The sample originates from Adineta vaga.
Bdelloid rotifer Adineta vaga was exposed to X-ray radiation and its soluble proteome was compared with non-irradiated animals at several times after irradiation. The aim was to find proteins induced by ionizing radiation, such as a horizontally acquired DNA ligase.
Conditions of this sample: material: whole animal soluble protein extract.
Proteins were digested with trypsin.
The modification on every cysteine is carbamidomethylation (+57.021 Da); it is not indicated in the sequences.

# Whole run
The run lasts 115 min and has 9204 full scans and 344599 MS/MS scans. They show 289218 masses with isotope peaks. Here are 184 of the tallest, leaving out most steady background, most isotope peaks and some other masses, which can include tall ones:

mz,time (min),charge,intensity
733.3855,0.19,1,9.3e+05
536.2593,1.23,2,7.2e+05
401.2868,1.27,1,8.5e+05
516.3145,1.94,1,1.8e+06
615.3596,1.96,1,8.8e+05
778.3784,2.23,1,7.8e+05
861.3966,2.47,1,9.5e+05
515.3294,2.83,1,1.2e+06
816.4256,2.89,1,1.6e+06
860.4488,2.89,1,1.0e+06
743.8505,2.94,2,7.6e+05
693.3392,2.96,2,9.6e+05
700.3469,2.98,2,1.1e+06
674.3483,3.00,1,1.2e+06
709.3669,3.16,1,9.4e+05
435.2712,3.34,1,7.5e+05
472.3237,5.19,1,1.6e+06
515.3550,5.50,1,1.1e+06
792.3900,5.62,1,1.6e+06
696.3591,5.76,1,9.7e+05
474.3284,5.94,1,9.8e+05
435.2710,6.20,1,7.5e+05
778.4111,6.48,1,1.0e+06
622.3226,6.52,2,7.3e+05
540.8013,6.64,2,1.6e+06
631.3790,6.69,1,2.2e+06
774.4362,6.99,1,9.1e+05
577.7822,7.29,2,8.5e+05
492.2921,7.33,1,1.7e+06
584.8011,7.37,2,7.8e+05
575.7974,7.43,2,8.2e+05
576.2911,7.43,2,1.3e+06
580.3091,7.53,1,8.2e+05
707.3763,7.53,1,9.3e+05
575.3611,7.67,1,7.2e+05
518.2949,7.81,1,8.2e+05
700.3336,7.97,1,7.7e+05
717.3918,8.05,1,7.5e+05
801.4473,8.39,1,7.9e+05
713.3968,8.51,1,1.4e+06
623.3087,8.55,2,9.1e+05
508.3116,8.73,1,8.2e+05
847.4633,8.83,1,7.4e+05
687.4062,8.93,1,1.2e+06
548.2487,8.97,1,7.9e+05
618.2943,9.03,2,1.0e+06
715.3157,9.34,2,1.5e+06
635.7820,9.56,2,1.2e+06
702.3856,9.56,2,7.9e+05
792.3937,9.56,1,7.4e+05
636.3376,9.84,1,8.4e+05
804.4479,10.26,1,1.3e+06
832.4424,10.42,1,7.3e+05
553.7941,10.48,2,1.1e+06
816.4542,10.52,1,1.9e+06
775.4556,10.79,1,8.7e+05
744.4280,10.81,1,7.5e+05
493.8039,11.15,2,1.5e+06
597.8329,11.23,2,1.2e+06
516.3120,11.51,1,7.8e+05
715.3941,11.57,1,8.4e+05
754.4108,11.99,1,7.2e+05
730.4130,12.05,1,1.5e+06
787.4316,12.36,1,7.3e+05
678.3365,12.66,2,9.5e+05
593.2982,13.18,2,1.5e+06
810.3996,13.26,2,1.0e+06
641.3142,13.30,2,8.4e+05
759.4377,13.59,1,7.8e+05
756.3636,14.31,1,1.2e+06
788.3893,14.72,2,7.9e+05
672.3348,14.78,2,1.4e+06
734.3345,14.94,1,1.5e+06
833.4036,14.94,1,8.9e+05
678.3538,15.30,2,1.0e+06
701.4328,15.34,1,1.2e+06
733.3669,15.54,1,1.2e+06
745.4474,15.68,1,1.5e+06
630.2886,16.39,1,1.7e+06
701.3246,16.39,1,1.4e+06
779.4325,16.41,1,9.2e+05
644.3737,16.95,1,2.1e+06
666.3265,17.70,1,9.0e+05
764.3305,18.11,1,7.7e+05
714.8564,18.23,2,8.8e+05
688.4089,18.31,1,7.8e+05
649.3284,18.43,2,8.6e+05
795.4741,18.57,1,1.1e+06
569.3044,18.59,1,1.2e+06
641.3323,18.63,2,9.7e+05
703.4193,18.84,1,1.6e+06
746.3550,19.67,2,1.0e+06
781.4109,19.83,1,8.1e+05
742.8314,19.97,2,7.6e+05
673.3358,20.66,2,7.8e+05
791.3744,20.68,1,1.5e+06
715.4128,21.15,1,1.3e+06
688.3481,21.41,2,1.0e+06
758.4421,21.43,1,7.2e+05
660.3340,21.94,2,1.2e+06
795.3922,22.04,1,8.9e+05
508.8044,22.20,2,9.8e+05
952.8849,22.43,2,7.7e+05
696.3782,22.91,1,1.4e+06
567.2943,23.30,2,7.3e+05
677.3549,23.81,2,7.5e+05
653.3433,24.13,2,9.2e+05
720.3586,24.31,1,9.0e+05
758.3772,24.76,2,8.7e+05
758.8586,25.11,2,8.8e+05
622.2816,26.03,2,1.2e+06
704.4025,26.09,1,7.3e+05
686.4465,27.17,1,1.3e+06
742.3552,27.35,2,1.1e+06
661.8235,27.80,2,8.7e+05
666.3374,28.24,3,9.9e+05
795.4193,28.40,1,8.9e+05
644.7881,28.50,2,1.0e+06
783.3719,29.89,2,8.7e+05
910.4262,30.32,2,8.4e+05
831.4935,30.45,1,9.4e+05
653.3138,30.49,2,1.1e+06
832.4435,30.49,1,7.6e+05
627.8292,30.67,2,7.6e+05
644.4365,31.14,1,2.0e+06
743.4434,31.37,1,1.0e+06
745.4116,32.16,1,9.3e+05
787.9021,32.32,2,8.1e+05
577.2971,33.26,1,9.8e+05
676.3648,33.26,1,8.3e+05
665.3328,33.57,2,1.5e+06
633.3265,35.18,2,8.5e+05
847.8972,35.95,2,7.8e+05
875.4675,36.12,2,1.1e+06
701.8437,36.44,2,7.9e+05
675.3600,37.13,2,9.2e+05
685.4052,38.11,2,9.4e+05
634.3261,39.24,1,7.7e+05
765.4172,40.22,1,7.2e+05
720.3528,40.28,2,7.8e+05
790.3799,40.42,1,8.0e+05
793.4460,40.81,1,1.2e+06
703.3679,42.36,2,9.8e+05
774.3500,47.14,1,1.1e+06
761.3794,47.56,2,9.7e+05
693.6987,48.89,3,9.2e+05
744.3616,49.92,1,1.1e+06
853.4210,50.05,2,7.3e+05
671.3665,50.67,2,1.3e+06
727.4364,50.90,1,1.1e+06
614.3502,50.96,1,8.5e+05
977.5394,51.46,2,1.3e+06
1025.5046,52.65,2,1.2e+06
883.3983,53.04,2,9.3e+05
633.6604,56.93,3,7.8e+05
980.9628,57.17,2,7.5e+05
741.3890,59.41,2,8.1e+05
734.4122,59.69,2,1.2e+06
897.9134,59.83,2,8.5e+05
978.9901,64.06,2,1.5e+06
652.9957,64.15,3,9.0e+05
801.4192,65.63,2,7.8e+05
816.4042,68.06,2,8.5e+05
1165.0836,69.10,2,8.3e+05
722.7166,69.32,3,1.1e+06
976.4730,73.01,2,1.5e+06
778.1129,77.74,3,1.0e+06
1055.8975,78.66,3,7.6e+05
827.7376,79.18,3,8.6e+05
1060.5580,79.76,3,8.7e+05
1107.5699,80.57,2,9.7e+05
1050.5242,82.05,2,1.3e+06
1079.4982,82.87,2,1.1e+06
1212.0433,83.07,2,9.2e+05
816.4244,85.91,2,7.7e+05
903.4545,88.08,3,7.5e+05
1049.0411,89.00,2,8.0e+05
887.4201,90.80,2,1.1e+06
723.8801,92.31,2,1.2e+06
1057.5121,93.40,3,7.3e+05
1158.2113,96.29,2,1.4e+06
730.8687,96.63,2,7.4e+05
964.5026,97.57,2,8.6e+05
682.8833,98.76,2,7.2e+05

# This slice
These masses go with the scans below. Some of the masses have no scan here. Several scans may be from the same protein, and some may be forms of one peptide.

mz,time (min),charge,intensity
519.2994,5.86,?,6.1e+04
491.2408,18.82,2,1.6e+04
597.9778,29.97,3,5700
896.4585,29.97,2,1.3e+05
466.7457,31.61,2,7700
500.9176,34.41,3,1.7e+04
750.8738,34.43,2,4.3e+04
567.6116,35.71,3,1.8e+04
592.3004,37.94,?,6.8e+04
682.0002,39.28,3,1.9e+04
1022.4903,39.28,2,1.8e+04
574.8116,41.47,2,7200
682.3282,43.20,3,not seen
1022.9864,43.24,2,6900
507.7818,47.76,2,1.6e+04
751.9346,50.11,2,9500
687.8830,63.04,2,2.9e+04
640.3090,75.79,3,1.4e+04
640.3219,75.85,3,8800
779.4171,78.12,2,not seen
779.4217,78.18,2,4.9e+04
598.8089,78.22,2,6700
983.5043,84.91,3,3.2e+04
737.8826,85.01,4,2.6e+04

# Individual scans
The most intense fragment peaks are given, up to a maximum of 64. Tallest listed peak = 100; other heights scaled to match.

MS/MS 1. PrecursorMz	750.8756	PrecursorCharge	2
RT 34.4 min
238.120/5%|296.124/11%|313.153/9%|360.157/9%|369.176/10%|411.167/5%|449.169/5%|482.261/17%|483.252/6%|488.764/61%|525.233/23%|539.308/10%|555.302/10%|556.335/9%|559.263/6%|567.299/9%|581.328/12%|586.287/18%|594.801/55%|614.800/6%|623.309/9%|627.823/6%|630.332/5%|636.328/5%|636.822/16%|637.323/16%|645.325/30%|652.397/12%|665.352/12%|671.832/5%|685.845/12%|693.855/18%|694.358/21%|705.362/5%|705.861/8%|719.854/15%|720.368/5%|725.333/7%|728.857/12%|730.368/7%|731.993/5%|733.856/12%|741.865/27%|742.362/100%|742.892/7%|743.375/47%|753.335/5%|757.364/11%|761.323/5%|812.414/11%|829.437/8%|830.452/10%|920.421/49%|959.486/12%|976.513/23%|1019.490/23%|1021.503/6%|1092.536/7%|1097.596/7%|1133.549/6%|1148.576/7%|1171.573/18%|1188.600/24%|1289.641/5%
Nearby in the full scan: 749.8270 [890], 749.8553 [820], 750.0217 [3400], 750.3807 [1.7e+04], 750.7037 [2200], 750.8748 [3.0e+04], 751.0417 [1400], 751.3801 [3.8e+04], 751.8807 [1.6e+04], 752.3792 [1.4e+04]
Fragment assignments:
556.335 → y4
829.437 → y6
976.513 → y7
488.764 → y7²⁺
1188.600 → y9
594.801 → y9²⁺
1289.641 → y10
645.325 → y10²⁺
693.855 → y11²⁺
313.153 → b3
525.233 → b5
539.308 → y4-NH3
652.397 → y5-NH3
812.414 → y6-NH3
959.486 → y7-NH3
1171.573 → y9-NH3
586.287 → y9-NH3²⁺
636.328 → y10-H2O²⁺
636.822 → y10-NH3²⁺
296.124 → b3-NH3
741.865 → precursor-H2O²⁺
742.362 → precursor-NH3²⁺
360.157 → int(PDF)
637.323 → y10-NH3²⁺ M+1
694.358 → y11²⁺ M+1
Peptide matches: {"NPTPDFCIQRPR": "99%"}

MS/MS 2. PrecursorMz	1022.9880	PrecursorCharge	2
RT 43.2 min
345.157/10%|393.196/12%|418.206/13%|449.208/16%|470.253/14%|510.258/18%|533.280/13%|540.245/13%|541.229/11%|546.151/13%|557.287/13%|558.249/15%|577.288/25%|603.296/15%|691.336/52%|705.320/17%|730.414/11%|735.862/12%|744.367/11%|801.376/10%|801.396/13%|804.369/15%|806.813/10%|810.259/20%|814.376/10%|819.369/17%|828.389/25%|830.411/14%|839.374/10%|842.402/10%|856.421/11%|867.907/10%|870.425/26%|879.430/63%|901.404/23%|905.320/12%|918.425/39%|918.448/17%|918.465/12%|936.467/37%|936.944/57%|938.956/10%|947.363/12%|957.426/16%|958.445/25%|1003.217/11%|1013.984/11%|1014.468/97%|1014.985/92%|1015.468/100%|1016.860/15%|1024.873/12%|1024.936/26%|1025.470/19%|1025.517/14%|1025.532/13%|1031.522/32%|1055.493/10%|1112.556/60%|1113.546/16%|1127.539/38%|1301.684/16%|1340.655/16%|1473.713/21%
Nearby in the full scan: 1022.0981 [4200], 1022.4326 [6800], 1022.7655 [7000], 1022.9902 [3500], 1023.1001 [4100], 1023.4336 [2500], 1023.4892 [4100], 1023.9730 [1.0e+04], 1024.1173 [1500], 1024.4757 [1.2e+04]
Fragment assignments:
577.288 → y5
691.336 → y6
828.389 → y7
957.426 → y8
1014.468 → y9
1127.539 → y10
1340.655 → y12
744.367 → y13²⁺
801.396 → y14²⁺
879.430 → y16²⁺
936.944 → y17²⁺
558.249 → b6
705.320 → b7
819.369 → b8
918.425 → b9
1031.522 → b10
735.862 → y13-NH3²⁺
842.402 → y15-NH3²⁺
870.425 → y16-H2O²⁺
540.245 → b6-H2O
541.229 → b6-NH3
901.404 → b9-NH3
1013.984 → precursor-H2O²⁺
418.206 → int(GVNF)
1015.468 → y9 M+1
Peptide matches: {"TAN(+0.98)GVNFNVIGEHNTETAR": "98%"}

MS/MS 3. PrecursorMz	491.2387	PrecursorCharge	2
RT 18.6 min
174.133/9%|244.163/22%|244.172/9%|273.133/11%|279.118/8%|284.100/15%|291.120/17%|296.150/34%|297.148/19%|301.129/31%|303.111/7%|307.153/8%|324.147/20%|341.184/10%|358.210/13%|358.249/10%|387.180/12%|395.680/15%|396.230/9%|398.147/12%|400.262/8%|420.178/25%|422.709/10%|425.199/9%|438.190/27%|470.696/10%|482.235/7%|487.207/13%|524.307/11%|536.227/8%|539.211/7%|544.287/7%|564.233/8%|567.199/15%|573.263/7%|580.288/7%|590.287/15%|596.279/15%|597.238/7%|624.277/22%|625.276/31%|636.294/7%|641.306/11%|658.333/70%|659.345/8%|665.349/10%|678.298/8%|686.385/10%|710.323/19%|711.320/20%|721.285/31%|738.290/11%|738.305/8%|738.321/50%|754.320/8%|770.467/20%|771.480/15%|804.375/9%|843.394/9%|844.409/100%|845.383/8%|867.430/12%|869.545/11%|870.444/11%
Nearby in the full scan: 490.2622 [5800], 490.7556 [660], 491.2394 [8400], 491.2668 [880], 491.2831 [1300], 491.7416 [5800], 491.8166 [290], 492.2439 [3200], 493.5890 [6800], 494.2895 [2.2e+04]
Fragment assignments:
244.163 → y2
358.210 → y3
544.287 → y4
658.333 → y5
844.409 → y6
422.709 → y6²⁺
324.147 → b2
438.190 → b3
624.277 → b4
738.305 → b5
341.184 → y3-NH3
641.306 → y5-NH3
420.178 → b3-H2O
721.285 → b5-NH3
296.150 → a2
596.279 → a4
482.235 → precursor-H2O²⁺
273.133 → int(WN-CO)
301.129 → int(WN)
487.207 → int(WNW)
Peptide matches: {"HWNWNPK": "95%"}

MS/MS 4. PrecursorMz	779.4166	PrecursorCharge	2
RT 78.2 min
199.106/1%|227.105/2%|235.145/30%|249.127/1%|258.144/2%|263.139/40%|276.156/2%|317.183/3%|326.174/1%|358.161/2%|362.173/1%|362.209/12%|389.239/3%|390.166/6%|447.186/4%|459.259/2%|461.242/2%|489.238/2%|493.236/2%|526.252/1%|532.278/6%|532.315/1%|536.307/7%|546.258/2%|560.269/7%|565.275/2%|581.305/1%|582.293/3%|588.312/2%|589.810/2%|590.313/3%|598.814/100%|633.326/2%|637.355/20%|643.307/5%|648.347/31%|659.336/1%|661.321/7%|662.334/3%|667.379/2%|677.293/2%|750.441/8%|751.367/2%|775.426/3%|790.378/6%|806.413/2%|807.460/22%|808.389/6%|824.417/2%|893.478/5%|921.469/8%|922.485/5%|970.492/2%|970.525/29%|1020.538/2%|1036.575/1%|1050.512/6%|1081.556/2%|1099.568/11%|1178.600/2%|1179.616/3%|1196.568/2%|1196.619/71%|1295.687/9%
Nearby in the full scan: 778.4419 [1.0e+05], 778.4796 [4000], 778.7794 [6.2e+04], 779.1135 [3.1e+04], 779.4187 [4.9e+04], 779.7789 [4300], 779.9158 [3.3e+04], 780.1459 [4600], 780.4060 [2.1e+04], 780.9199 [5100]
Fragment assignments:
276.156 → y2
389.239 → y3
536.307 → y4
637.355 → y5
750.441 → y6
807.460 → y7
970.525 → y8
1099.568 → y9
1196.619 → y10
598.814 → y10²⁺
1295.687 → y11
648.347 → y11²⁺
263.139 → b2
362.209 → b3
459.259 → b4
751.367 → b6
808.389 → b7
921.469 → b8
258.144 → y2-H2O
1081.556 → y9-H2O
1178.600 → y10-H2O
589.810 → y10-H2O²⁺
790.378 → b7-H2O
235.145 → a2
893.478 → a8
326.174 → int(VPE)
390.166 → int(PEY)
447.186 → int(PEYG)
489.238 → int(VPEY)
560.269 → int(PEYGL)
661.321 → int(PEYGLT)
Peptide matches: {"YVVPEYGLTFLEK": "99%"}

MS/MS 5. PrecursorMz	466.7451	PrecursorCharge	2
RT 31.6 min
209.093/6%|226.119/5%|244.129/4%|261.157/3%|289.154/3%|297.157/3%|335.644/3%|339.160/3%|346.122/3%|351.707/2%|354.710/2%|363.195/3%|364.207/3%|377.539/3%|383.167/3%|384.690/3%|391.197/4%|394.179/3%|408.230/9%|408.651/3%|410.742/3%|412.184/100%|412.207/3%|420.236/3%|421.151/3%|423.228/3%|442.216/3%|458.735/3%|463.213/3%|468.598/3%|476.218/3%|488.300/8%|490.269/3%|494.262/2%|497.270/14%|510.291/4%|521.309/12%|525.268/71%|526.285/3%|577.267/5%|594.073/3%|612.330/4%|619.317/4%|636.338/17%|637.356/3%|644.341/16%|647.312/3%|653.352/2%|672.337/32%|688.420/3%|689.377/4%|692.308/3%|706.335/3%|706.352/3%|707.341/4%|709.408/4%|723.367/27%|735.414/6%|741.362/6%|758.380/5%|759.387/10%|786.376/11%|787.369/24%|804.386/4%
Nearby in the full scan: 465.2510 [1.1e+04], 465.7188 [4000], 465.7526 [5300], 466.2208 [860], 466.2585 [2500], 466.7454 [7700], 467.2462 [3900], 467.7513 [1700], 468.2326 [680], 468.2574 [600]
Fragment assignments: none made
Peptide matches: no reliable match

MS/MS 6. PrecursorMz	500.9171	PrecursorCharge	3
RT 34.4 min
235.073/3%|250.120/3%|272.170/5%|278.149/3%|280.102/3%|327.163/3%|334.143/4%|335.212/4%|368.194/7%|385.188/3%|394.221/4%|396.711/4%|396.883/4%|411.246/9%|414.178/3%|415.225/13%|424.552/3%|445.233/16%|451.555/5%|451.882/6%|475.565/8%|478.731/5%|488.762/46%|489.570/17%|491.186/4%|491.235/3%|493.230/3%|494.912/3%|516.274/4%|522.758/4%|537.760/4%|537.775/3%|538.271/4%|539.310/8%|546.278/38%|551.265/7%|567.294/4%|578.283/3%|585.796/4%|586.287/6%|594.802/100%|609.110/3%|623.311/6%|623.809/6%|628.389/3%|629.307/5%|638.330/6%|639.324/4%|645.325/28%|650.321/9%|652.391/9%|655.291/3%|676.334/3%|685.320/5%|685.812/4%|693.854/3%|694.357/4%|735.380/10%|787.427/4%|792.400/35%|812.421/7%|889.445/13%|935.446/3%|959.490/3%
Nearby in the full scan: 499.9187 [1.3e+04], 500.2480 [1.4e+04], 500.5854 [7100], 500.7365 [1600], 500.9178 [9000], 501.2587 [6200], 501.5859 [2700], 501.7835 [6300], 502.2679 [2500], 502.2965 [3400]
Same neutral mass as scan 1, in a different charge state and at about the same time. Recurring here: scan 1's y7²⁺, y9²⁺, y10²⁺ and y11²⁺.
Fragment assignments:
272.170 → y2
335.212 → y5²⁺
415.225 → y6²⁺
488.762 → y7²⁺
546.278 → y8²⁺
594.802 → y9²⁺
645.325 → y10²⁺
693.854 → y11²⁺
411.246 → y3-NH3
539.310 → y4-NH3
652.391 → y5-NH3
812.421 → y6-NH3
959.490 → y7-NH3
537.760 → y8-NH3²⁺
585.796 → y9-H2O²⁺
586.287 → y9-NH3²⁺
494.912 → precursor-H2O³⁺
694.357 → y11²⁺ M+1
Peptide matches: {"NPTPDFCIQRPR": "99%"}

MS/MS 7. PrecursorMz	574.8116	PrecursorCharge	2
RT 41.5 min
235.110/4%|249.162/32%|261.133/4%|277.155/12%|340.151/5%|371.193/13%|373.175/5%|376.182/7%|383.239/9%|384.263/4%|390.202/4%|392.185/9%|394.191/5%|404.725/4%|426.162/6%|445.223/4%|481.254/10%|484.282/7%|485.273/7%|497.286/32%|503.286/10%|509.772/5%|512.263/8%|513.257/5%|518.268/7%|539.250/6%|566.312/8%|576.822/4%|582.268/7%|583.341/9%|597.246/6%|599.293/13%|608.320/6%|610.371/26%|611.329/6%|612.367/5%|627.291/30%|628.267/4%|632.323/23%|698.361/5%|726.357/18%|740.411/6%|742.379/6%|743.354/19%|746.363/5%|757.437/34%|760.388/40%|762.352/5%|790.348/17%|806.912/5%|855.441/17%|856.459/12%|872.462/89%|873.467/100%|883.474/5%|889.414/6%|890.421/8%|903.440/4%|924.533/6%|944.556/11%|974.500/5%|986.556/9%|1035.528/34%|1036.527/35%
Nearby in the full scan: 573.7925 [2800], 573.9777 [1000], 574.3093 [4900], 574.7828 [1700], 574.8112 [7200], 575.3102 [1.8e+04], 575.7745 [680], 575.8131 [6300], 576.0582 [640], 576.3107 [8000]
Fragment assignments:
383.239 → y3
497.286 → y4
610.371 → y5
757.437 → y6
872.462 → y7
1035.528 → y8
518.268 → y8²⁺
277.155 → b2
392.185 → b3
539.250 → b4
903.440 → b7
740.411 → y6-NH3
855.441 → y7-NH3
249.162 → a2
512.263 → int(FINH)
1036.527 → y8 M+1
Peptide matches: {"LYDFINHVK": "99%"}

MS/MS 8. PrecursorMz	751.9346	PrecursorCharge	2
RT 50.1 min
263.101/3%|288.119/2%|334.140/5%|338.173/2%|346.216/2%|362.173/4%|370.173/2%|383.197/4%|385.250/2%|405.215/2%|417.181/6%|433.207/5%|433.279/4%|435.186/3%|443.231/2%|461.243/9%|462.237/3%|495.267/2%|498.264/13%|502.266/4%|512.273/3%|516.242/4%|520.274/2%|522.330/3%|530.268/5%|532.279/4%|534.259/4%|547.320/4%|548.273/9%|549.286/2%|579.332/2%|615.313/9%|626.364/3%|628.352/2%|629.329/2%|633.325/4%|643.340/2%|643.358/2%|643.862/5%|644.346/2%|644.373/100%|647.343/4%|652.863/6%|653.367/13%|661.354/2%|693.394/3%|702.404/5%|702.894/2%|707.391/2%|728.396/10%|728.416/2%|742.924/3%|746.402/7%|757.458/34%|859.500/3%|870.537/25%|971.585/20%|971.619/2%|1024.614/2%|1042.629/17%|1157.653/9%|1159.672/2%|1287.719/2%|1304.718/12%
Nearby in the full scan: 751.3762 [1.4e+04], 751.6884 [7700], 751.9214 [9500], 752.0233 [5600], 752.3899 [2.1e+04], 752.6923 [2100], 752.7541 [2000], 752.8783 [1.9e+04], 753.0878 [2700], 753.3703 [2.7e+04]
Fragment assignments:
433.279 → y4
547.320 → y5
644.373 → y6
757.458 → y7
870.537 → y8
971.585 → y9
1042.629 → y10
1157.653 → y11
579.332 → y11²⁺
1304.718 → y12
652.863 → y12²⁺
702.404 → y13²⁺
346.216 → b3
461.243 → b4
532.279 → b5
633.325 → b6
746.402 → b7
859.500 → b8
626.364 → y6-H2O
1024.614 → y10-H2O
1287.719 → y12-NH3
643.862 → y12-H2O²⁺
644.346 → y12-NH3²⁺
693.394 → y13-H2O²⁺
443.231 → b4-H2O
615.313 → b6-H2O
728.396 → b7-H2O
742.924 → precursor-H2O²⁺
263.101 → int(FD)
288.119 → int(DAT)
334.140 → int(FDA)
362.173 → int(VFD)
370.173 → int(PNTG)
433.207 → int(VFDA)
435.186 → int(FDAT)
498.264 → int(PNTGK)
Peptide matches: {"VVFDATLIPNTGKK": "99%"}

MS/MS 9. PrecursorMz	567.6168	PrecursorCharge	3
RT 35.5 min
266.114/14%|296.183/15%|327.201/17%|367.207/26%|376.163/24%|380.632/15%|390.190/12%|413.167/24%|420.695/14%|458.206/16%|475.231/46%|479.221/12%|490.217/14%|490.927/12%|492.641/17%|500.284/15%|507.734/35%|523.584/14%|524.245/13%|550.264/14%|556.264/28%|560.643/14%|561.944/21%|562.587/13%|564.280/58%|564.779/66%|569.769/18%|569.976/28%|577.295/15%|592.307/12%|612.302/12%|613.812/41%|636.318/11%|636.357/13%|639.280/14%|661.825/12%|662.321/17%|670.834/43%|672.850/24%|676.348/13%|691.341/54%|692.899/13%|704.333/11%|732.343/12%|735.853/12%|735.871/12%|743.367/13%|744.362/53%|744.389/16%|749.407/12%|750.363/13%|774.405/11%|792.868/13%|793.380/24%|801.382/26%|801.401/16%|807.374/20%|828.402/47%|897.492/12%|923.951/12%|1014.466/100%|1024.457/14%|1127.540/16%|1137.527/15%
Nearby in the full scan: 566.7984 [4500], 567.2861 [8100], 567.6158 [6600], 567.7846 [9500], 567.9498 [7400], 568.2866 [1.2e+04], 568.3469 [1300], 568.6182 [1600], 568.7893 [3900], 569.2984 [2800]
Against scan 2, the neutral mass is about 344.13 Da lighter. Shared peaks include scan 2's y5, y6, y7, y9, y10, y13²⁺ and y14²⁺. Moved by the same mass: that scan's b8 to 475.231 (b4 here).
Fragment assignments:
577.295 → y5
691.341 → y6
828.402 → y7
479.221 → y8²⁺
1014.466 → y9
507.734 → y9²⁺
1127.540 → y10
564.280 → y10²⁺
613.812 → y11²⁺
670.834 → y12²⁺
744.362 → y13²⁺
801.382 → y14²⁺
475.231 → b4
661.825 → y12-H2O²⁺
662.321 → y12-NH3²⁺
735.853 → y13-NH3²⁺
792.868 → y14-NH3²⁺
458.206 → b4-NH3
561.944 → precursor-NH3³⁺
327.201 → int(NVI)
376.163 → int(NFN)
564.779 → y10²⁺ M+1
Peptide matches: {"VNFNVIGEHNTETAR": "99%"}

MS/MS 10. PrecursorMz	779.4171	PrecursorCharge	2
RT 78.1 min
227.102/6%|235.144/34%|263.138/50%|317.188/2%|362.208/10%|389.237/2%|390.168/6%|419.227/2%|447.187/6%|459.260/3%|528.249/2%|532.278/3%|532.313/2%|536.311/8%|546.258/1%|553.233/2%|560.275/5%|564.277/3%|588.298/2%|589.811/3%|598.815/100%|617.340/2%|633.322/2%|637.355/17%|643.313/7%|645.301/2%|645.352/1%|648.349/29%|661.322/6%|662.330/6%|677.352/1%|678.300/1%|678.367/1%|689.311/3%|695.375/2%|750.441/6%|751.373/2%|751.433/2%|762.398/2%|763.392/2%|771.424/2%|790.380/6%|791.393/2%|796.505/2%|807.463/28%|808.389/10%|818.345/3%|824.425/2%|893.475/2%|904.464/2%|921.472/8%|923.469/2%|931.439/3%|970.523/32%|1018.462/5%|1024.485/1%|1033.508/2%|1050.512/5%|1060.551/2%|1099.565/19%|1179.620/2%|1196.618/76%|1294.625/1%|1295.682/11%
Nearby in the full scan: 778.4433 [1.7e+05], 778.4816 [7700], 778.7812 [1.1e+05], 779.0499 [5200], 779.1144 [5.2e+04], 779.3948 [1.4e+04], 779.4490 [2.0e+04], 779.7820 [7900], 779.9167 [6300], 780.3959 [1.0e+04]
Same precursor as scan 4 and at about the same time. The peaks in common include scan 4's y6, y7, y8, y9, y10, y10²⁺, y11 and y11²⁺.
Fragment assignments:
389.237 → y3
536.311 → y4
637.355 → y5
750.441 → y6
807.463 → y7
970.523 → y8
1099.565 → y9
1196.618 → y10
598.815 → y10²⁺
1295.682 → y11
648.349 → y11²⁺
263.138 → b2
362.208 → b3
459.260 → b4
588.298 → b5
751.373 → b6
808.389 → b7
921.472 → b8
589.811 → y10-H2O²⁺
790.380 → b7-H2O
235.144 → a2
893.475 → a8
227.102 → int(PE)
390.168 → int(PEY)
419.227 → int(GLTF)
447.187 → int(PEYG)
560.275 → int(PEYGL)
661.322 → int(PEYGLT)
Peptide matches: {"YVVPEYGLTFLEK": "99%"}

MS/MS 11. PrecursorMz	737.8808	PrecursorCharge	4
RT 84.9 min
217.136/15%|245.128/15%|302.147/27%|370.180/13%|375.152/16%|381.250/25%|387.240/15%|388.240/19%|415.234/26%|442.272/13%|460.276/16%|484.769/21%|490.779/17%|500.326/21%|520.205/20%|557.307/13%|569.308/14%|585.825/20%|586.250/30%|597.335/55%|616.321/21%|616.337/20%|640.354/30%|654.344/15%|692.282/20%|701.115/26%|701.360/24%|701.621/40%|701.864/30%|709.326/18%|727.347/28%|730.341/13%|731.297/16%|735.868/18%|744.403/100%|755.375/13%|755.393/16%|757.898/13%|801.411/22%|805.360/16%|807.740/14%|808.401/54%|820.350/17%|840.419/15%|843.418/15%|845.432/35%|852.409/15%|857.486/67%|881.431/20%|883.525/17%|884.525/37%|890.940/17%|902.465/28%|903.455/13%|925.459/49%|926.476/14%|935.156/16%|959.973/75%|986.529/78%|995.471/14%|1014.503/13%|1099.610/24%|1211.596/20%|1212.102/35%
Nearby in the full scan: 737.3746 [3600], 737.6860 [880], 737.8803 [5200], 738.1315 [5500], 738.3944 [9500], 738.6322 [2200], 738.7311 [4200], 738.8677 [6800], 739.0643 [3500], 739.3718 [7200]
Fragment assignments:
460.276 → y4
597.335 → y5
744.403 → y6
857.486 → y7
986.529 → y8
1099.610 → y9
585.825 → y10²⁺
959.973 → y18²⁺
807.740 → y23³⁺
845.432 → y24³⁺
701.115 → y27⁴⁺
245.128 → b2
302.147 → b3
415.234 → b4
801.411 → b8
902.465 → b9
808.401 → b17²⁺
925.459 → b19²⁺
442.272 → y4-H2O
484.769 → y8-H2O²⁺
881.431 → b18-NH3²⁺
217.136 → a2
387.240 → a4
375.152 → int(SADT)
381.250 → int(PGII)
701.360 → y27⁴⁺ M+1
Peptide matches: {"FPGIISADTKPGGGTTDYAIEIFHEALK": "99%"}

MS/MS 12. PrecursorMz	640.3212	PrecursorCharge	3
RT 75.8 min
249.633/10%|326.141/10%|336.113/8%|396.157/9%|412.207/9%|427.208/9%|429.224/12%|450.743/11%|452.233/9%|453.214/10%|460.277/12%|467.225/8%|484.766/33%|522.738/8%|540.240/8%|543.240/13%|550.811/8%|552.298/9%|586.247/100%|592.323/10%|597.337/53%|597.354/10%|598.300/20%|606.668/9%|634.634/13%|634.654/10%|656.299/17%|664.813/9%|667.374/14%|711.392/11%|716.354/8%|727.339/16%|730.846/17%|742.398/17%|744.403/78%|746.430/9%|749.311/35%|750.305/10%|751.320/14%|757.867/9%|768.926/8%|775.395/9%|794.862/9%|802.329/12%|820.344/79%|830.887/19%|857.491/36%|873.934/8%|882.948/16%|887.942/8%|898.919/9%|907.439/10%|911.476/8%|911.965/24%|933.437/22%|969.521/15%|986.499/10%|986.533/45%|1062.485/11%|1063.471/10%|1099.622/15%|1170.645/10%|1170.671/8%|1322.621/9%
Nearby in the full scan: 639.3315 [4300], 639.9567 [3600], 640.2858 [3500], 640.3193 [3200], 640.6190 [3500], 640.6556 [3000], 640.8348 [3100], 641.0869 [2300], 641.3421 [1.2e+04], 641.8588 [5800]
Against scan 11, this peptide measures about 1029.55 Da lighter. The peaks in common include that scan's y4, y5, y6, y7, y8 and y9.
Fragment assignments:
460.277 → y4
597.337 → y5
744.403 → y6
857.491 → y7
986.533 → y8
1099.622 → y9
1170.645 → y10
667.374 → y11²⁺
775.395 → y13²⁺
882.948 → y16²⁺
586.247 → b7
749.311 → b8
820.344 → b9
933.437 → b10
1062.485 → b11
1322.621 → b13
794.862 → b15²⁺
969.521 → y8-NH3
484.766 → y8-H2O²⁺
716.354 → y12-NH3²⁺
873.934 → y16-H2O²⁺
453.214 → b6-H2O
802.329 → b9-H2O
634.654 → precursor-NH3³⁺
Peptide matches: {"PGGGTTDYAIEIFHEALK": "99%"}

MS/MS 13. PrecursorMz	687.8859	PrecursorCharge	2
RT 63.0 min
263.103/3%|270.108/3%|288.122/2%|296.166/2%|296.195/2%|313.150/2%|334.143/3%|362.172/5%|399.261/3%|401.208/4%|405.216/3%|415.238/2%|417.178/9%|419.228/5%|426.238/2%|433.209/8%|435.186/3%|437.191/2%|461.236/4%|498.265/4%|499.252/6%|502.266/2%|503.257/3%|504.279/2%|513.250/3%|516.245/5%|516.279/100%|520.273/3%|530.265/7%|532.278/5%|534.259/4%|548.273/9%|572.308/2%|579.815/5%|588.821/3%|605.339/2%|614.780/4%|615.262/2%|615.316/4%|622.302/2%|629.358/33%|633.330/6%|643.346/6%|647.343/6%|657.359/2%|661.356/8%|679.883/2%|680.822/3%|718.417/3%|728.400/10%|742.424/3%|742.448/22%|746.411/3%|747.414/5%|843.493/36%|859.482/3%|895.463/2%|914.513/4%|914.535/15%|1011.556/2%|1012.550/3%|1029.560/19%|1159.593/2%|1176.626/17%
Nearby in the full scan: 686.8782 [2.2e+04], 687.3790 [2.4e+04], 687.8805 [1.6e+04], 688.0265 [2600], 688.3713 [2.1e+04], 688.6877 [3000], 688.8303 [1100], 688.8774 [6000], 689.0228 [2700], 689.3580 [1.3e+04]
Compared with scan 8, this peptide measures about 128.10 Da lighter. Shared peaks include scan 8's b4, b5, b6, b7 and b8. Shifted by that mass: that scan's y5 to 419.228 (y4 here), y6 to 516.279 (y5 here), y7 to 629.358 (y6 here), y8 to 742.448 (y7 here), y9 to 843.493 (y8 here).
Fragment assignments:
419.228 → y4
516.279 → y5
629.358 → y6
742.448 → y7
843.493 → y8
914.535 → y9
1029.560 → y10
1176.626 → y11
588.821 → y11²⁺
461.236 → b4
532.278 → b5
633.330 → b6
746.411 → b7
859.482 → b8
401.208 → y4-H2O
498.265 → y5-H2O
499.252 → y5-NH3
1011.556 → y10-H2O
1012.550 → y10-NH3
1159.593 → y11-NH3
579.815 → y11-H2O²⁺
615.316 → b6-H2O
728.400 → b7-H2O
504.279 → a5
718.417 → a7
263.103 → int(FD)
270.108 → int(DAT-H2O)
288.122 → int(DAT)
313.150 → int(PNT)
334.143 → int(FDA)
362.172 → int(VFD)
399.261 → int(ATLI)
426.238 → int(IPNT)
433.209 → int(VFDA)
435.186 → int(FDAT)
Peptide matches: {"VVFDATLIPNTGK": "99%"}

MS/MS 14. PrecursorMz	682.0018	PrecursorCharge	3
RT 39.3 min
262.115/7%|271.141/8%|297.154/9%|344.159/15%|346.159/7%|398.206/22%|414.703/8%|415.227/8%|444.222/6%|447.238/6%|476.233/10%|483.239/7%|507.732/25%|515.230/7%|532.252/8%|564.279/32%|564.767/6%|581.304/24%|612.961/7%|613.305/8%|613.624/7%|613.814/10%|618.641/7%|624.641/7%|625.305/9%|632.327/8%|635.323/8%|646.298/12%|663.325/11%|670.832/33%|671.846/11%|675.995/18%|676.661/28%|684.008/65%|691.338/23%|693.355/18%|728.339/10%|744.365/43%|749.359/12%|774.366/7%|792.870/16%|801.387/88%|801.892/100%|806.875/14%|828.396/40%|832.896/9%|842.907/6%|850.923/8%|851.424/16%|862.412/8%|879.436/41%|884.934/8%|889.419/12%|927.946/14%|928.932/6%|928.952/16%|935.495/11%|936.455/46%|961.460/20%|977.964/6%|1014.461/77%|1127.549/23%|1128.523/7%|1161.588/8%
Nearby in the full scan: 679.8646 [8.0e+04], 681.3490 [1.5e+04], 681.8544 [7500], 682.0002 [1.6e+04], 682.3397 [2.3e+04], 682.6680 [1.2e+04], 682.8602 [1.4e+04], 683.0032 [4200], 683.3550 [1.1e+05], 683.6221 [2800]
Against scan 2, this peptide measures about 0.98 Da lighter. The peaks in common include that scan's y6, y7, y9, y10, y13²⁺, y14²⁺ and y16²⁺. Moved by the same mass, divided by the ion's charge: scan 2's y17²⁺ to 936.455.
Fragment assignments:
691.338 → y6
828.396 → y7
414.703 → y7²⁺
1014.461 → y9
507.732 → y9²⁺
1127.549 → y10
564.279 → y10²⁺
613.814 → y11²⁺
670.832 → y12²⁺
744.365 → y13²⁺
801.387 → y14²⁺
850.923 → y15²⁺
879.436 → y16²⁺
936.455 → y17²⁺
624.641 → y17³⁺
344.159 → b4
792.870 → y14-NH3²⁺
927.946 → y17-NH3²⁺
675.995 → precursor-H2O³⁺
271.141 → int(NGV)
801.892 → y14²⁺ M+1
851.424 → y15²⁺ M+1
Peptide matches: {"TANGVNFNVIGEHNTETAR": "99%"}

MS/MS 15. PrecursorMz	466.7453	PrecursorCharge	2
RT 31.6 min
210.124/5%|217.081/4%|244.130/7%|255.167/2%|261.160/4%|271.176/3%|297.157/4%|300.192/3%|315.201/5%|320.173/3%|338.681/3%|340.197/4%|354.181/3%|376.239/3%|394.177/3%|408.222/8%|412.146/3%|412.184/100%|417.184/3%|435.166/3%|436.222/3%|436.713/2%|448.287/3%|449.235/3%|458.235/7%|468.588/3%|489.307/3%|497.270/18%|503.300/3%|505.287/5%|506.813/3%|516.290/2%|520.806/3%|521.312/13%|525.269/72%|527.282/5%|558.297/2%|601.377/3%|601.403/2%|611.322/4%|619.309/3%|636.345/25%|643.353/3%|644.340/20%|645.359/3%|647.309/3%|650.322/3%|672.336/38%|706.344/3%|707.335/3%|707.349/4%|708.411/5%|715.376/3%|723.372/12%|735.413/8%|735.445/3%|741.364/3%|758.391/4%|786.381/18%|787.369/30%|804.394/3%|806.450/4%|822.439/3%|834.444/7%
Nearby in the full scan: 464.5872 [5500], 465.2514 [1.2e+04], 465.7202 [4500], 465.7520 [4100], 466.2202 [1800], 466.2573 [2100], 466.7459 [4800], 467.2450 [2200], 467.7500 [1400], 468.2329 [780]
Fragment assignments: none made
Peptide matches: no peptide assigned

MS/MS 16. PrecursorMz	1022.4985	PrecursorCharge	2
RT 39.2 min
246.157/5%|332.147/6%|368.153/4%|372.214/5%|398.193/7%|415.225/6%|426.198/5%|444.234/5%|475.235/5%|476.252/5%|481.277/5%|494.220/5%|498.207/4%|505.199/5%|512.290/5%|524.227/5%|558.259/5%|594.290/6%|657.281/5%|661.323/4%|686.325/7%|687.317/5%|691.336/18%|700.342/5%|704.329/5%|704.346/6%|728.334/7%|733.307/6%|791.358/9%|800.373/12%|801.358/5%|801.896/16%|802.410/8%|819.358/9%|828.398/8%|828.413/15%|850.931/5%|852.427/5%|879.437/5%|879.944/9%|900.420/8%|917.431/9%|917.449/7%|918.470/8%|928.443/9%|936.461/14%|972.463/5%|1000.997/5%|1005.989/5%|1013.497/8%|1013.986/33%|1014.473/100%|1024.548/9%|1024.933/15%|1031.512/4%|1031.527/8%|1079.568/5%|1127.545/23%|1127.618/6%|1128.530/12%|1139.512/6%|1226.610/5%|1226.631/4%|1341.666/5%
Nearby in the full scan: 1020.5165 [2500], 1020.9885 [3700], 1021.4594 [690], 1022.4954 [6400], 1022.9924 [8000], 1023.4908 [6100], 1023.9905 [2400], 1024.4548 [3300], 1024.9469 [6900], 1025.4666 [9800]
The same neutral mass as scan 14, at another charge and at about the same time. The peaks in common include scan 14's y6, y7, y9, y10, y15²⁺, y16²⁺ and y17²⁺.
Fragment assignments:
246.157 → y2
476.252 → y4
691.336 → y6
828.398 → y7
1014.473 → y9
1127.545 → y10
1226.610 → y11
850.931 → y15²⁺
879.437 → y16²⁺
936.461 → y17²⁺
704.329 → b7
917.449 → b9
426.198 → b5-NH3
686.325 → b7-H2O
687.317 → b7-NH3
800.373 → b8-H2O
801.358 → b8-NH3
900.420 → b9-NH3
1013.497 → precursor-H2O²⁺
1013.986 → precursor-NH3²⁺
332.147 → int(TET)
475.235 → int(VNFN)
879.944 → y16²⁺ M+1
Peptide matches: {"TANGVNFNVIGEHNTETAR": "99%"}

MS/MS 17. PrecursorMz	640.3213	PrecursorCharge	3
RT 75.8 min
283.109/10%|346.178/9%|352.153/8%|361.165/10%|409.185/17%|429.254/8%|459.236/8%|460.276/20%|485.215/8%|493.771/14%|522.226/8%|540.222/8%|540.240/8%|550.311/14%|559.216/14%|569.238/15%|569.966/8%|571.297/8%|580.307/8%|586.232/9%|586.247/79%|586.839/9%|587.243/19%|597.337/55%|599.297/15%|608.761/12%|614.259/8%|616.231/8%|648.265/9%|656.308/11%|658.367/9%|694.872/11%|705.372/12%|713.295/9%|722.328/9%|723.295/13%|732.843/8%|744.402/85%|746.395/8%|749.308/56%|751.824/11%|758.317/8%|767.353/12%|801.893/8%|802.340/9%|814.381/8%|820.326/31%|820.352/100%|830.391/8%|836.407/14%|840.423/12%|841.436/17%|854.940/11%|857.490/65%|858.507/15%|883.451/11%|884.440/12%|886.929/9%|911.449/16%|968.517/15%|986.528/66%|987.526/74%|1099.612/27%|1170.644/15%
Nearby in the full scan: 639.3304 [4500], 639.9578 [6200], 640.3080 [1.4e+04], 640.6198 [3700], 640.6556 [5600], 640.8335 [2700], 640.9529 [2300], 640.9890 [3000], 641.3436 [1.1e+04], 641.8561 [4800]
The same precursor as scan 12 and at about the same time. Recurring here: that scan's b9, y4, y5, y6, y7, y8, y9 and y10.
Fragment assignments:
460.276 → y4
597.337 → y5
744.402 → y6
857.490 → y7
429.254 → y7²⁺
986.528 → y8
493.771 → y8²⁺
1099.612 → y9
550.311 → y9²⁺
1170.644 → y10
911.449 → y17²⁺
586.247 → b7
749.308 → b8
820.352 → b9
830.391 → b16²⁺
886.929 → b17²⁺
580.307 → y5-NH3
968.517 → y8-H2O
658.367 → y11-H2O²⁺
802.340 → b9-H2O
485.215 → int(FHEA)
987.526 → y8 M+1
Peptide matches: {"PGGGTTDYAIEIFHEALK": "99%"}

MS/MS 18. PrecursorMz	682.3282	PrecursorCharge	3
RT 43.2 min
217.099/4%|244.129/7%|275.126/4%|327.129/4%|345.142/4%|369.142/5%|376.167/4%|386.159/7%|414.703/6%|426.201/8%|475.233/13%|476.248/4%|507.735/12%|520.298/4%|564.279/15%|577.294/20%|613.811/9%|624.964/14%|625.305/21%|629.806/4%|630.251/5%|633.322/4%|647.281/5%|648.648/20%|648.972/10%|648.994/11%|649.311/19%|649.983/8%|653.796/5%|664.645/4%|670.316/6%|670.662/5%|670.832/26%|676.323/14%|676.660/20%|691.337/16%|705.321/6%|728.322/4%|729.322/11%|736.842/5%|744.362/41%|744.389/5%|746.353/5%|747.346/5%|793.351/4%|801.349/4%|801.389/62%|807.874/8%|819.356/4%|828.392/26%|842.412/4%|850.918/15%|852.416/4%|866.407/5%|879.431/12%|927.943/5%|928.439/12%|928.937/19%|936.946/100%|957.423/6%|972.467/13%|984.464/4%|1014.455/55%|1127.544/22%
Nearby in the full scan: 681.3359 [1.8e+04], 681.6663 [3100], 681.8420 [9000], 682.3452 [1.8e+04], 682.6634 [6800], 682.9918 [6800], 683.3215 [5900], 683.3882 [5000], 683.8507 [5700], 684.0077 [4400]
Same neutral mass as scan 2, at another charge and at about the same time. Recurring here: that scan's y7, y8, y9, y10, y13²⁺, y14²⁺, y16²⁺ and y17²⁺.
Fragment assignments:
476.248 → y4
577.294 → y5
691.337 → y6
828.392 → y7
414.703 → y7²⁺
957.423 → y8
1014.455 → y9
507.735 → y9²⁺
1127.544 → y10
564.279 → y10²⁺
613.811 → y11²⁺
670.832 → y12²⁺
744.362 → y13²⁺
801.389 → y14²⁺
850.918 → y15²⁺
879.431 → y16²⁺
936.946 → y17²⁺
624.964 → y17³⁺
972.467 → y18²⁺
648.648 → y18³⁺
345.142 → b4
705.321 → b7
819.356 → b8
842.412 → y15-NH3²⁺
927.943 → y17-H2O²⁺
928.439 → y17-NH3²⁺
327.129 → b4-H2O
426.201 → b5-H2O
801.349 → b8-H2O
676.323 → precursor-H2O³⁺
676.660 → precursor-NH3³⁺
475.233 → int(VNFN)
928.937 → y17-NH3²⁺ M+1
Peptide matches: {"TAN(+0.98)GVNFNVIGEHNTETAR": "99%"}

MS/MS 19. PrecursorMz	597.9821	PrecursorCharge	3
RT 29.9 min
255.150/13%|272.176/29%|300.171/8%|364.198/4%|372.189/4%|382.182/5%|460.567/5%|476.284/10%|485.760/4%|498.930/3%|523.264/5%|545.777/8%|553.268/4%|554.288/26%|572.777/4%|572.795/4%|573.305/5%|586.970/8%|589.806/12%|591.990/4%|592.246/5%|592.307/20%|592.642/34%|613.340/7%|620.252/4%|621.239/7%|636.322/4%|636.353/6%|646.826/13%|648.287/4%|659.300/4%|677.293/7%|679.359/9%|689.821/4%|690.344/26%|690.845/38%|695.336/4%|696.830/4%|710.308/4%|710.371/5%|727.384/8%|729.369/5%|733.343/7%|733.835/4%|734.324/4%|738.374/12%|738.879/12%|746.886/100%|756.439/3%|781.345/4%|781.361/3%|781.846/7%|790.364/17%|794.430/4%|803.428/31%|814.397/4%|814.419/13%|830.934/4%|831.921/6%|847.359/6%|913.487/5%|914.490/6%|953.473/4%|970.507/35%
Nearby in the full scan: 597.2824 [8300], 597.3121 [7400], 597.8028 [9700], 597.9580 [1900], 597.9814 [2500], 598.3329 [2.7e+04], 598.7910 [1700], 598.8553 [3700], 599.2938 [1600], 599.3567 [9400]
Fragment assignments:
476.284 → y4
613.340 → y5
727.384 → y6
364.198 → y6²⁺
814.419 → y7
913.487 → y8
970.507 → y9
485.760 → y9²⁺
554.288 → y10²⁺
589.806 → y11²⁺
646.826 → y12²⁺
690.344 → y13²⁺
460.567 → y13³⁺
746.886 → y14²⁺
803.428 → y15²⁺
300.171 → b2
953.473 → y9-NH3
545.777 → y10-NH3²⁺
738.374 → y14-NH3²⁺
794.430 → y15-H2O²⁺
272.176 → a2
592.307 → precursor-NH3³⁺
592.642 → precursor-NH3³⁺ M+1
690.845 → y13²⁺ M+1
738.879 → y14-NH3²⁺ M+1
914.490 → y8 M+1
Peptide matches: {"WILSNAHGVSNHSTIR": "99%"}

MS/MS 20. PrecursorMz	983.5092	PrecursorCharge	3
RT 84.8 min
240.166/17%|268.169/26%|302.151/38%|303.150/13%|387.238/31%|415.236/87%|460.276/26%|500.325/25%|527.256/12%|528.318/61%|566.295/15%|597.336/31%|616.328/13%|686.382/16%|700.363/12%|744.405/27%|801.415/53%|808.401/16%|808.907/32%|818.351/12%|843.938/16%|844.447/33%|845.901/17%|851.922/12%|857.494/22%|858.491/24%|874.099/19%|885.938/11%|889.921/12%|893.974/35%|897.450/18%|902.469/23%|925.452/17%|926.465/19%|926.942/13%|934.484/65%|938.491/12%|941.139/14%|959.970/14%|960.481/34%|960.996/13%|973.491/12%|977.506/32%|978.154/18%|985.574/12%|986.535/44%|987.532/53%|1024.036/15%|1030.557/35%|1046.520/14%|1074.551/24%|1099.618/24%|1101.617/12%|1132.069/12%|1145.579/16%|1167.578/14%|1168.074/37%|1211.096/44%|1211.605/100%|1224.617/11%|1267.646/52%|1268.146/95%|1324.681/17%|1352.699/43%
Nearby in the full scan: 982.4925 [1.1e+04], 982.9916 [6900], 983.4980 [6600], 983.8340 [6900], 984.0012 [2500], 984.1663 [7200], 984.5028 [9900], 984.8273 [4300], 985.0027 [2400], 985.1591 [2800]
Same neutral mass as scan 11, in a different charge state and at about the same time. The peaks in common include that scan's b19²⁺, y4, y5, y6, y7, y8, y9 and y18²⁺.
Fragment assignments:
460.276 → y4
597.336 → y5
744.405 → y6
857.494 → y7
986.535 → y8
1099.618 → y9
959.970 → y18²⁺
1024.036 → y19²⁺
1074.551 → y20²⁺
1132.069 → y21²⁺
1167.578 → y22²⁺
1211.096 → y23²⁺
1267.646 → y24²⁺
1352.699 → y26²⁺
934.484 → y27³⁺
302.151 → b3
415.236 → b4
528.318 → b5
686.382 → b7
801.415 → b8
902.469 → b9
1030.557 → b10
700.363 → b15²⁺
808.401 → b17²⁺
889.921 → b18²⁺
925.452 → b19²⁺
1046.520 → b21²⁺
1224.617 → b13-NH3
973.491 → b20-NH3²⁺
1168.074 → b23-NH3²⁺
387.238 → a4
500.325 → a5
977.506 → precursor-H2O³⁺
858.491 → y7 M+1
987.532 → y8 M+1
1211.605 → y23²⁺ M+1
1268.146 → y24²⁺ M+1
Peptide matches: {"FPGIISADTKPGGGTTDYAIEIFHEALK": "65%", "PFGIISADTKPGGGTTDYAIEIFHEALK": "30%"}

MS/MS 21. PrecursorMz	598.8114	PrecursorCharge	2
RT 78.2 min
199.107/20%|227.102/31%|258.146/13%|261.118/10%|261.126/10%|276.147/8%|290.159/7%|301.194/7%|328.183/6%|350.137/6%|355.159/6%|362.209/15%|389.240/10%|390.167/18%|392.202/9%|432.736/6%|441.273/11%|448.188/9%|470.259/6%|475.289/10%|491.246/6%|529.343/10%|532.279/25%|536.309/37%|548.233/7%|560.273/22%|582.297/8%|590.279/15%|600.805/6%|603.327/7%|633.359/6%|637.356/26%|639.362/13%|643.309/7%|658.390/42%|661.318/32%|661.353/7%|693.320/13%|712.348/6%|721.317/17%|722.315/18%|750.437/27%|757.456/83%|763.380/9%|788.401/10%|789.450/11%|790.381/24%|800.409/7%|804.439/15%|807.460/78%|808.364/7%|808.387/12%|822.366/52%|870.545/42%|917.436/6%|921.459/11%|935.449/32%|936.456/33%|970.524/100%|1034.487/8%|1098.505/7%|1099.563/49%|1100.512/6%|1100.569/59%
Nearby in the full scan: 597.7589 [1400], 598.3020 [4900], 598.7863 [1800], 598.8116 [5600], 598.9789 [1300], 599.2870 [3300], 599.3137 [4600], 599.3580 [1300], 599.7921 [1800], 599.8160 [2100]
Compared with scan 4, this peptide measures about 361.21 Da lighter. The peaks in common include that scan's y3, y4, y5, y6, y7, y8 and y9. Moved by the same mass: that scan's b6 to 390.167 (b3 here).
Fragment assignments:
389.240 → y3
536.309 → y4
637.356 → y5
750.437 → y6
807.460 → y7
970.524 → y8
1099.563 → y9
227.102 → b2
390.167 → b3
560.273 → b5
661.318 → b6
808.387 → b7
921.459 → b8
258.146 → y2-H2O
789.450 → y7-H2O
643.309 → b6-H2O
790.381 → b7-H2O
199.107 → a2
532.279 → a5
350.137 → int(EYG)
362.209 → int(LTF)
475.289 → int(LTFL)
491.246 → int(TFLE)
1100.569 → y9 M+1
Peptide matches: {"PEYGLTFLEK": "99%"}

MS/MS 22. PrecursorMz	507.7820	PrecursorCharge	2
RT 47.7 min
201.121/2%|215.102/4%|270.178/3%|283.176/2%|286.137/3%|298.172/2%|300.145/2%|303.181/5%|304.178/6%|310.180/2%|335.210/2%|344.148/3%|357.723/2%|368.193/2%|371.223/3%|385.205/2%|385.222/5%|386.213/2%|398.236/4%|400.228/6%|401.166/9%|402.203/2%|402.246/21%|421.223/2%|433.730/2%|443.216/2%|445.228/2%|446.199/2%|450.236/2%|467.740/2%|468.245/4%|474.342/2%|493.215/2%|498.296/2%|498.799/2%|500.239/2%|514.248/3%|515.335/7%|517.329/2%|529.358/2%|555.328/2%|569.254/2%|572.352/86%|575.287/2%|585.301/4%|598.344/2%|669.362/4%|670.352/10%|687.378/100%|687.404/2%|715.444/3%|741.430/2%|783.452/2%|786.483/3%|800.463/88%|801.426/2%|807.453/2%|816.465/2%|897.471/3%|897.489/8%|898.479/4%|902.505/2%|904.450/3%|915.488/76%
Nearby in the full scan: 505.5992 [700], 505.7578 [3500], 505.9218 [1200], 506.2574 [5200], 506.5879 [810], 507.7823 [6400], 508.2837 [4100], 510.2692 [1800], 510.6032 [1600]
Fragment assignments:
303.181 → y2
402.246 → y3
515.335 → y4
572.352 → y5
687.378 → y6
800.463 → y7
915.488 → y8
215.102 → b2
443.216 → b4
500.239 → b5
385.222 → y3-NH3
498.296 → y4-NH3
555.328 → y5-NH3
669.362 → y6-H2O
670.352 → y6-NH3
897.471 → y8-H2O
898.479 → y8-NH3
310.180 → b3-H2O
286.137 → int(LDG)
344.148 → int(DLD)
385.205 → int(DGLV)
401.166 → int(DLDG)
Peptide matches: {"VDLDGLVQR": "99%"}

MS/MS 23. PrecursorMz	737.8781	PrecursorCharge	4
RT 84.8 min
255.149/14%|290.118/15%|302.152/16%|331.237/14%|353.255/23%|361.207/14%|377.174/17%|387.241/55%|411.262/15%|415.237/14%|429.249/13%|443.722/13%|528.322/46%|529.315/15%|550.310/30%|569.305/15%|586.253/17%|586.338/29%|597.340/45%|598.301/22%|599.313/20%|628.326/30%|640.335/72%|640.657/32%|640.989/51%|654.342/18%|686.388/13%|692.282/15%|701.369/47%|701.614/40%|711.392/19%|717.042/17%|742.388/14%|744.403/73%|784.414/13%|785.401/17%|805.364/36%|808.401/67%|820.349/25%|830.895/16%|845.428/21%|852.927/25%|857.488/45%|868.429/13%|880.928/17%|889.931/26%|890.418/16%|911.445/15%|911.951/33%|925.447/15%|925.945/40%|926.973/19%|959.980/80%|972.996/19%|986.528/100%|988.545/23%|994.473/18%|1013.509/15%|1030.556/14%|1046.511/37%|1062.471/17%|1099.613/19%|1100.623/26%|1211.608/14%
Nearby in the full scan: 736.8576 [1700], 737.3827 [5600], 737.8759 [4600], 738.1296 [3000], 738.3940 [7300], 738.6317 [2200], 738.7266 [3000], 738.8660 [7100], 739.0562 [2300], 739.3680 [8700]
Same precursor as scan 11 and at about the same time. The peaks in common include that scan's b19²⁺, y5, y6, y7, y8, y9, y18²⁺ and y24³⁺.
Fragment assignments:
331.237 → y3
597.340 → y5
744.403 → y6
857.488 → y7
429.249 → y7²⁺
986.528 → y8
1099.613 → y9
550.310 → y9²⁺
911.445 → y17²⁺
959.980 → y18²⁺
845.428 → y24³⁺
302.152 → b3
415.237 → b4
528.322 → b5
686.388 → b7
1030.556 → b10
808.401 → b17²⁺
889.931 → b18²⁺
925.447 → b19²⁺
1046.511 → b21²⁺
742.388 → b16-NH3²⁺
880.928 → b18-H2O²⁺
972.996 → b20-H2O²⁺
387.241 → a4
1100.623 → y9 M+1
Peptide matches: {"FPGIISADTKPGGGTTDYAIEIFHEALK": "95%"}

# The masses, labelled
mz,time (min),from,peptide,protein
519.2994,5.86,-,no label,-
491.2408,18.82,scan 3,HWNWNPK,"L-threonine 3-dehydrogenase, mitochondrial (A0A814YR58)"
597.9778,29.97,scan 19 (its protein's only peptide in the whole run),WILSNAHGVSNHSTIR,Uncharacterized protein (A0A815SHI5) (rests on one peptide)
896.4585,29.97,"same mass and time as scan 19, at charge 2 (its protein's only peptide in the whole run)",WILSNAHGVSNHSTIR,Uncharacterized protein (A0A815SHI5) (rests on one peptide)
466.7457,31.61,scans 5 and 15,no label,-
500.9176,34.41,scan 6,NPTPDFCIQRPR,"L-threonine 3-dehydrogenase, mitochondrial (A0A814YR58)"
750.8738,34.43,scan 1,NPTPDFCIQRPR,"L-threonine 3-dehydrogenase, mitochondrial (A0A814YR58)"
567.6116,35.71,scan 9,VNFNVIGEHNTETAR,Voltage-dependent anion-selective channel protein 3 (A0A814B160)
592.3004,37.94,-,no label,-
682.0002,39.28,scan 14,TANGVNFNVIGEHNTETAR,Voltage-dependent anion-selective channel protein 3 (A0A814B160)
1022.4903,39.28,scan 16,TANGVNFNVIGEHNTETAR,Voltage-dependent anion-selective channel protein 3 (A0A814B160)
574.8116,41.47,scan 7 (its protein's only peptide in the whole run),LYDFINHVK,mRNA-decapping enzyme C-terminal domain-containing protein (A0A815H1N8) (rests on one peptide)
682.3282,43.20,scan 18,TAN(+0.98)GVNFNVIGEHNTETAR,Voltage-dependent anion-selective channel protein 3 (A0A814B160)
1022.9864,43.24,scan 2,TAN(+0.98)GVNFNVIGEHNTETAR,Voltage-dependent anion-selective channel protein 3 (A0A814B160)
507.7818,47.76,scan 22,VDLDGLVQR,"L-threonine 3-dehydrogenase, mitochondrial (A0A814YR58)"
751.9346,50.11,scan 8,VVFDATLIPNTGKK,a variant or close relative of Voltage-dependent anion-selective channel protein 3 (A0A814B160)
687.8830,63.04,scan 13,VVFDATLIPNTGK,a variant or close relative of Voltage-dependent anion-selective channel protein 3 (A0A814B160)
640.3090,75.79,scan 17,PGGGTTDYAIEIFHEALK,"L-threonine 3-dehydrogenase, mitochondrial (A0A814YR58)"
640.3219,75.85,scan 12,PGGGTTDYAIEIFHEALK,"L-threonine 3-dehydrogenase, mitochondrial (A0A814YR58)"
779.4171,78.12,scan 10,YVVPEYGLTFLEK,Voltage-dependent anion-selective channel protein 3 (A0A814B160)
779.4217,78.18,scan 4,YVVPEYGLTFLEK,Voltage-dependent anion-selective channel protein 3 (A0A814B160)
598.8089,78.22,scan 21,PEYGLTFLEK,Voltage-dependent anion-selective channel protein 3 (A0A814B160)
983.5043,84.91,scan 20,FPGIISADTKPGGGTTDYAIEIFHEALK (uncertain),"L-threonine 3-dehydrogenase, mitochondrial (A0A814YR58), if the peptide is right"
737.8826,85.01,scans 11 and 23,FPGIISADTKPGGGTTDYAIEIFHEALK,"L-threonine 3-dehydrogenase, mitochondrial (A0A814YR58)"

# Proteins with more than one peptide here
- Scans 1, 3, 6, 11, 12, 17, 22 and 23: 5 peptides of L-threonine 3-dehydrogenase, mitochondrial (XAT740_LOCUS25321, A0A814YR58, Adineta ricciae). These scans cover residues 472-483, 513-540 and 633-648 of its 656 residues. Scan 20 may belong here too.
- Scans 2, 4, 8, 9, 10, 13, 14, 16, 18 and 21: 6 peptides of Voltage-dependent anion-selective channel protein 3 (EDS130_LOCUS10865, A0A814B160, Adineta ricciae) or of its close relatives.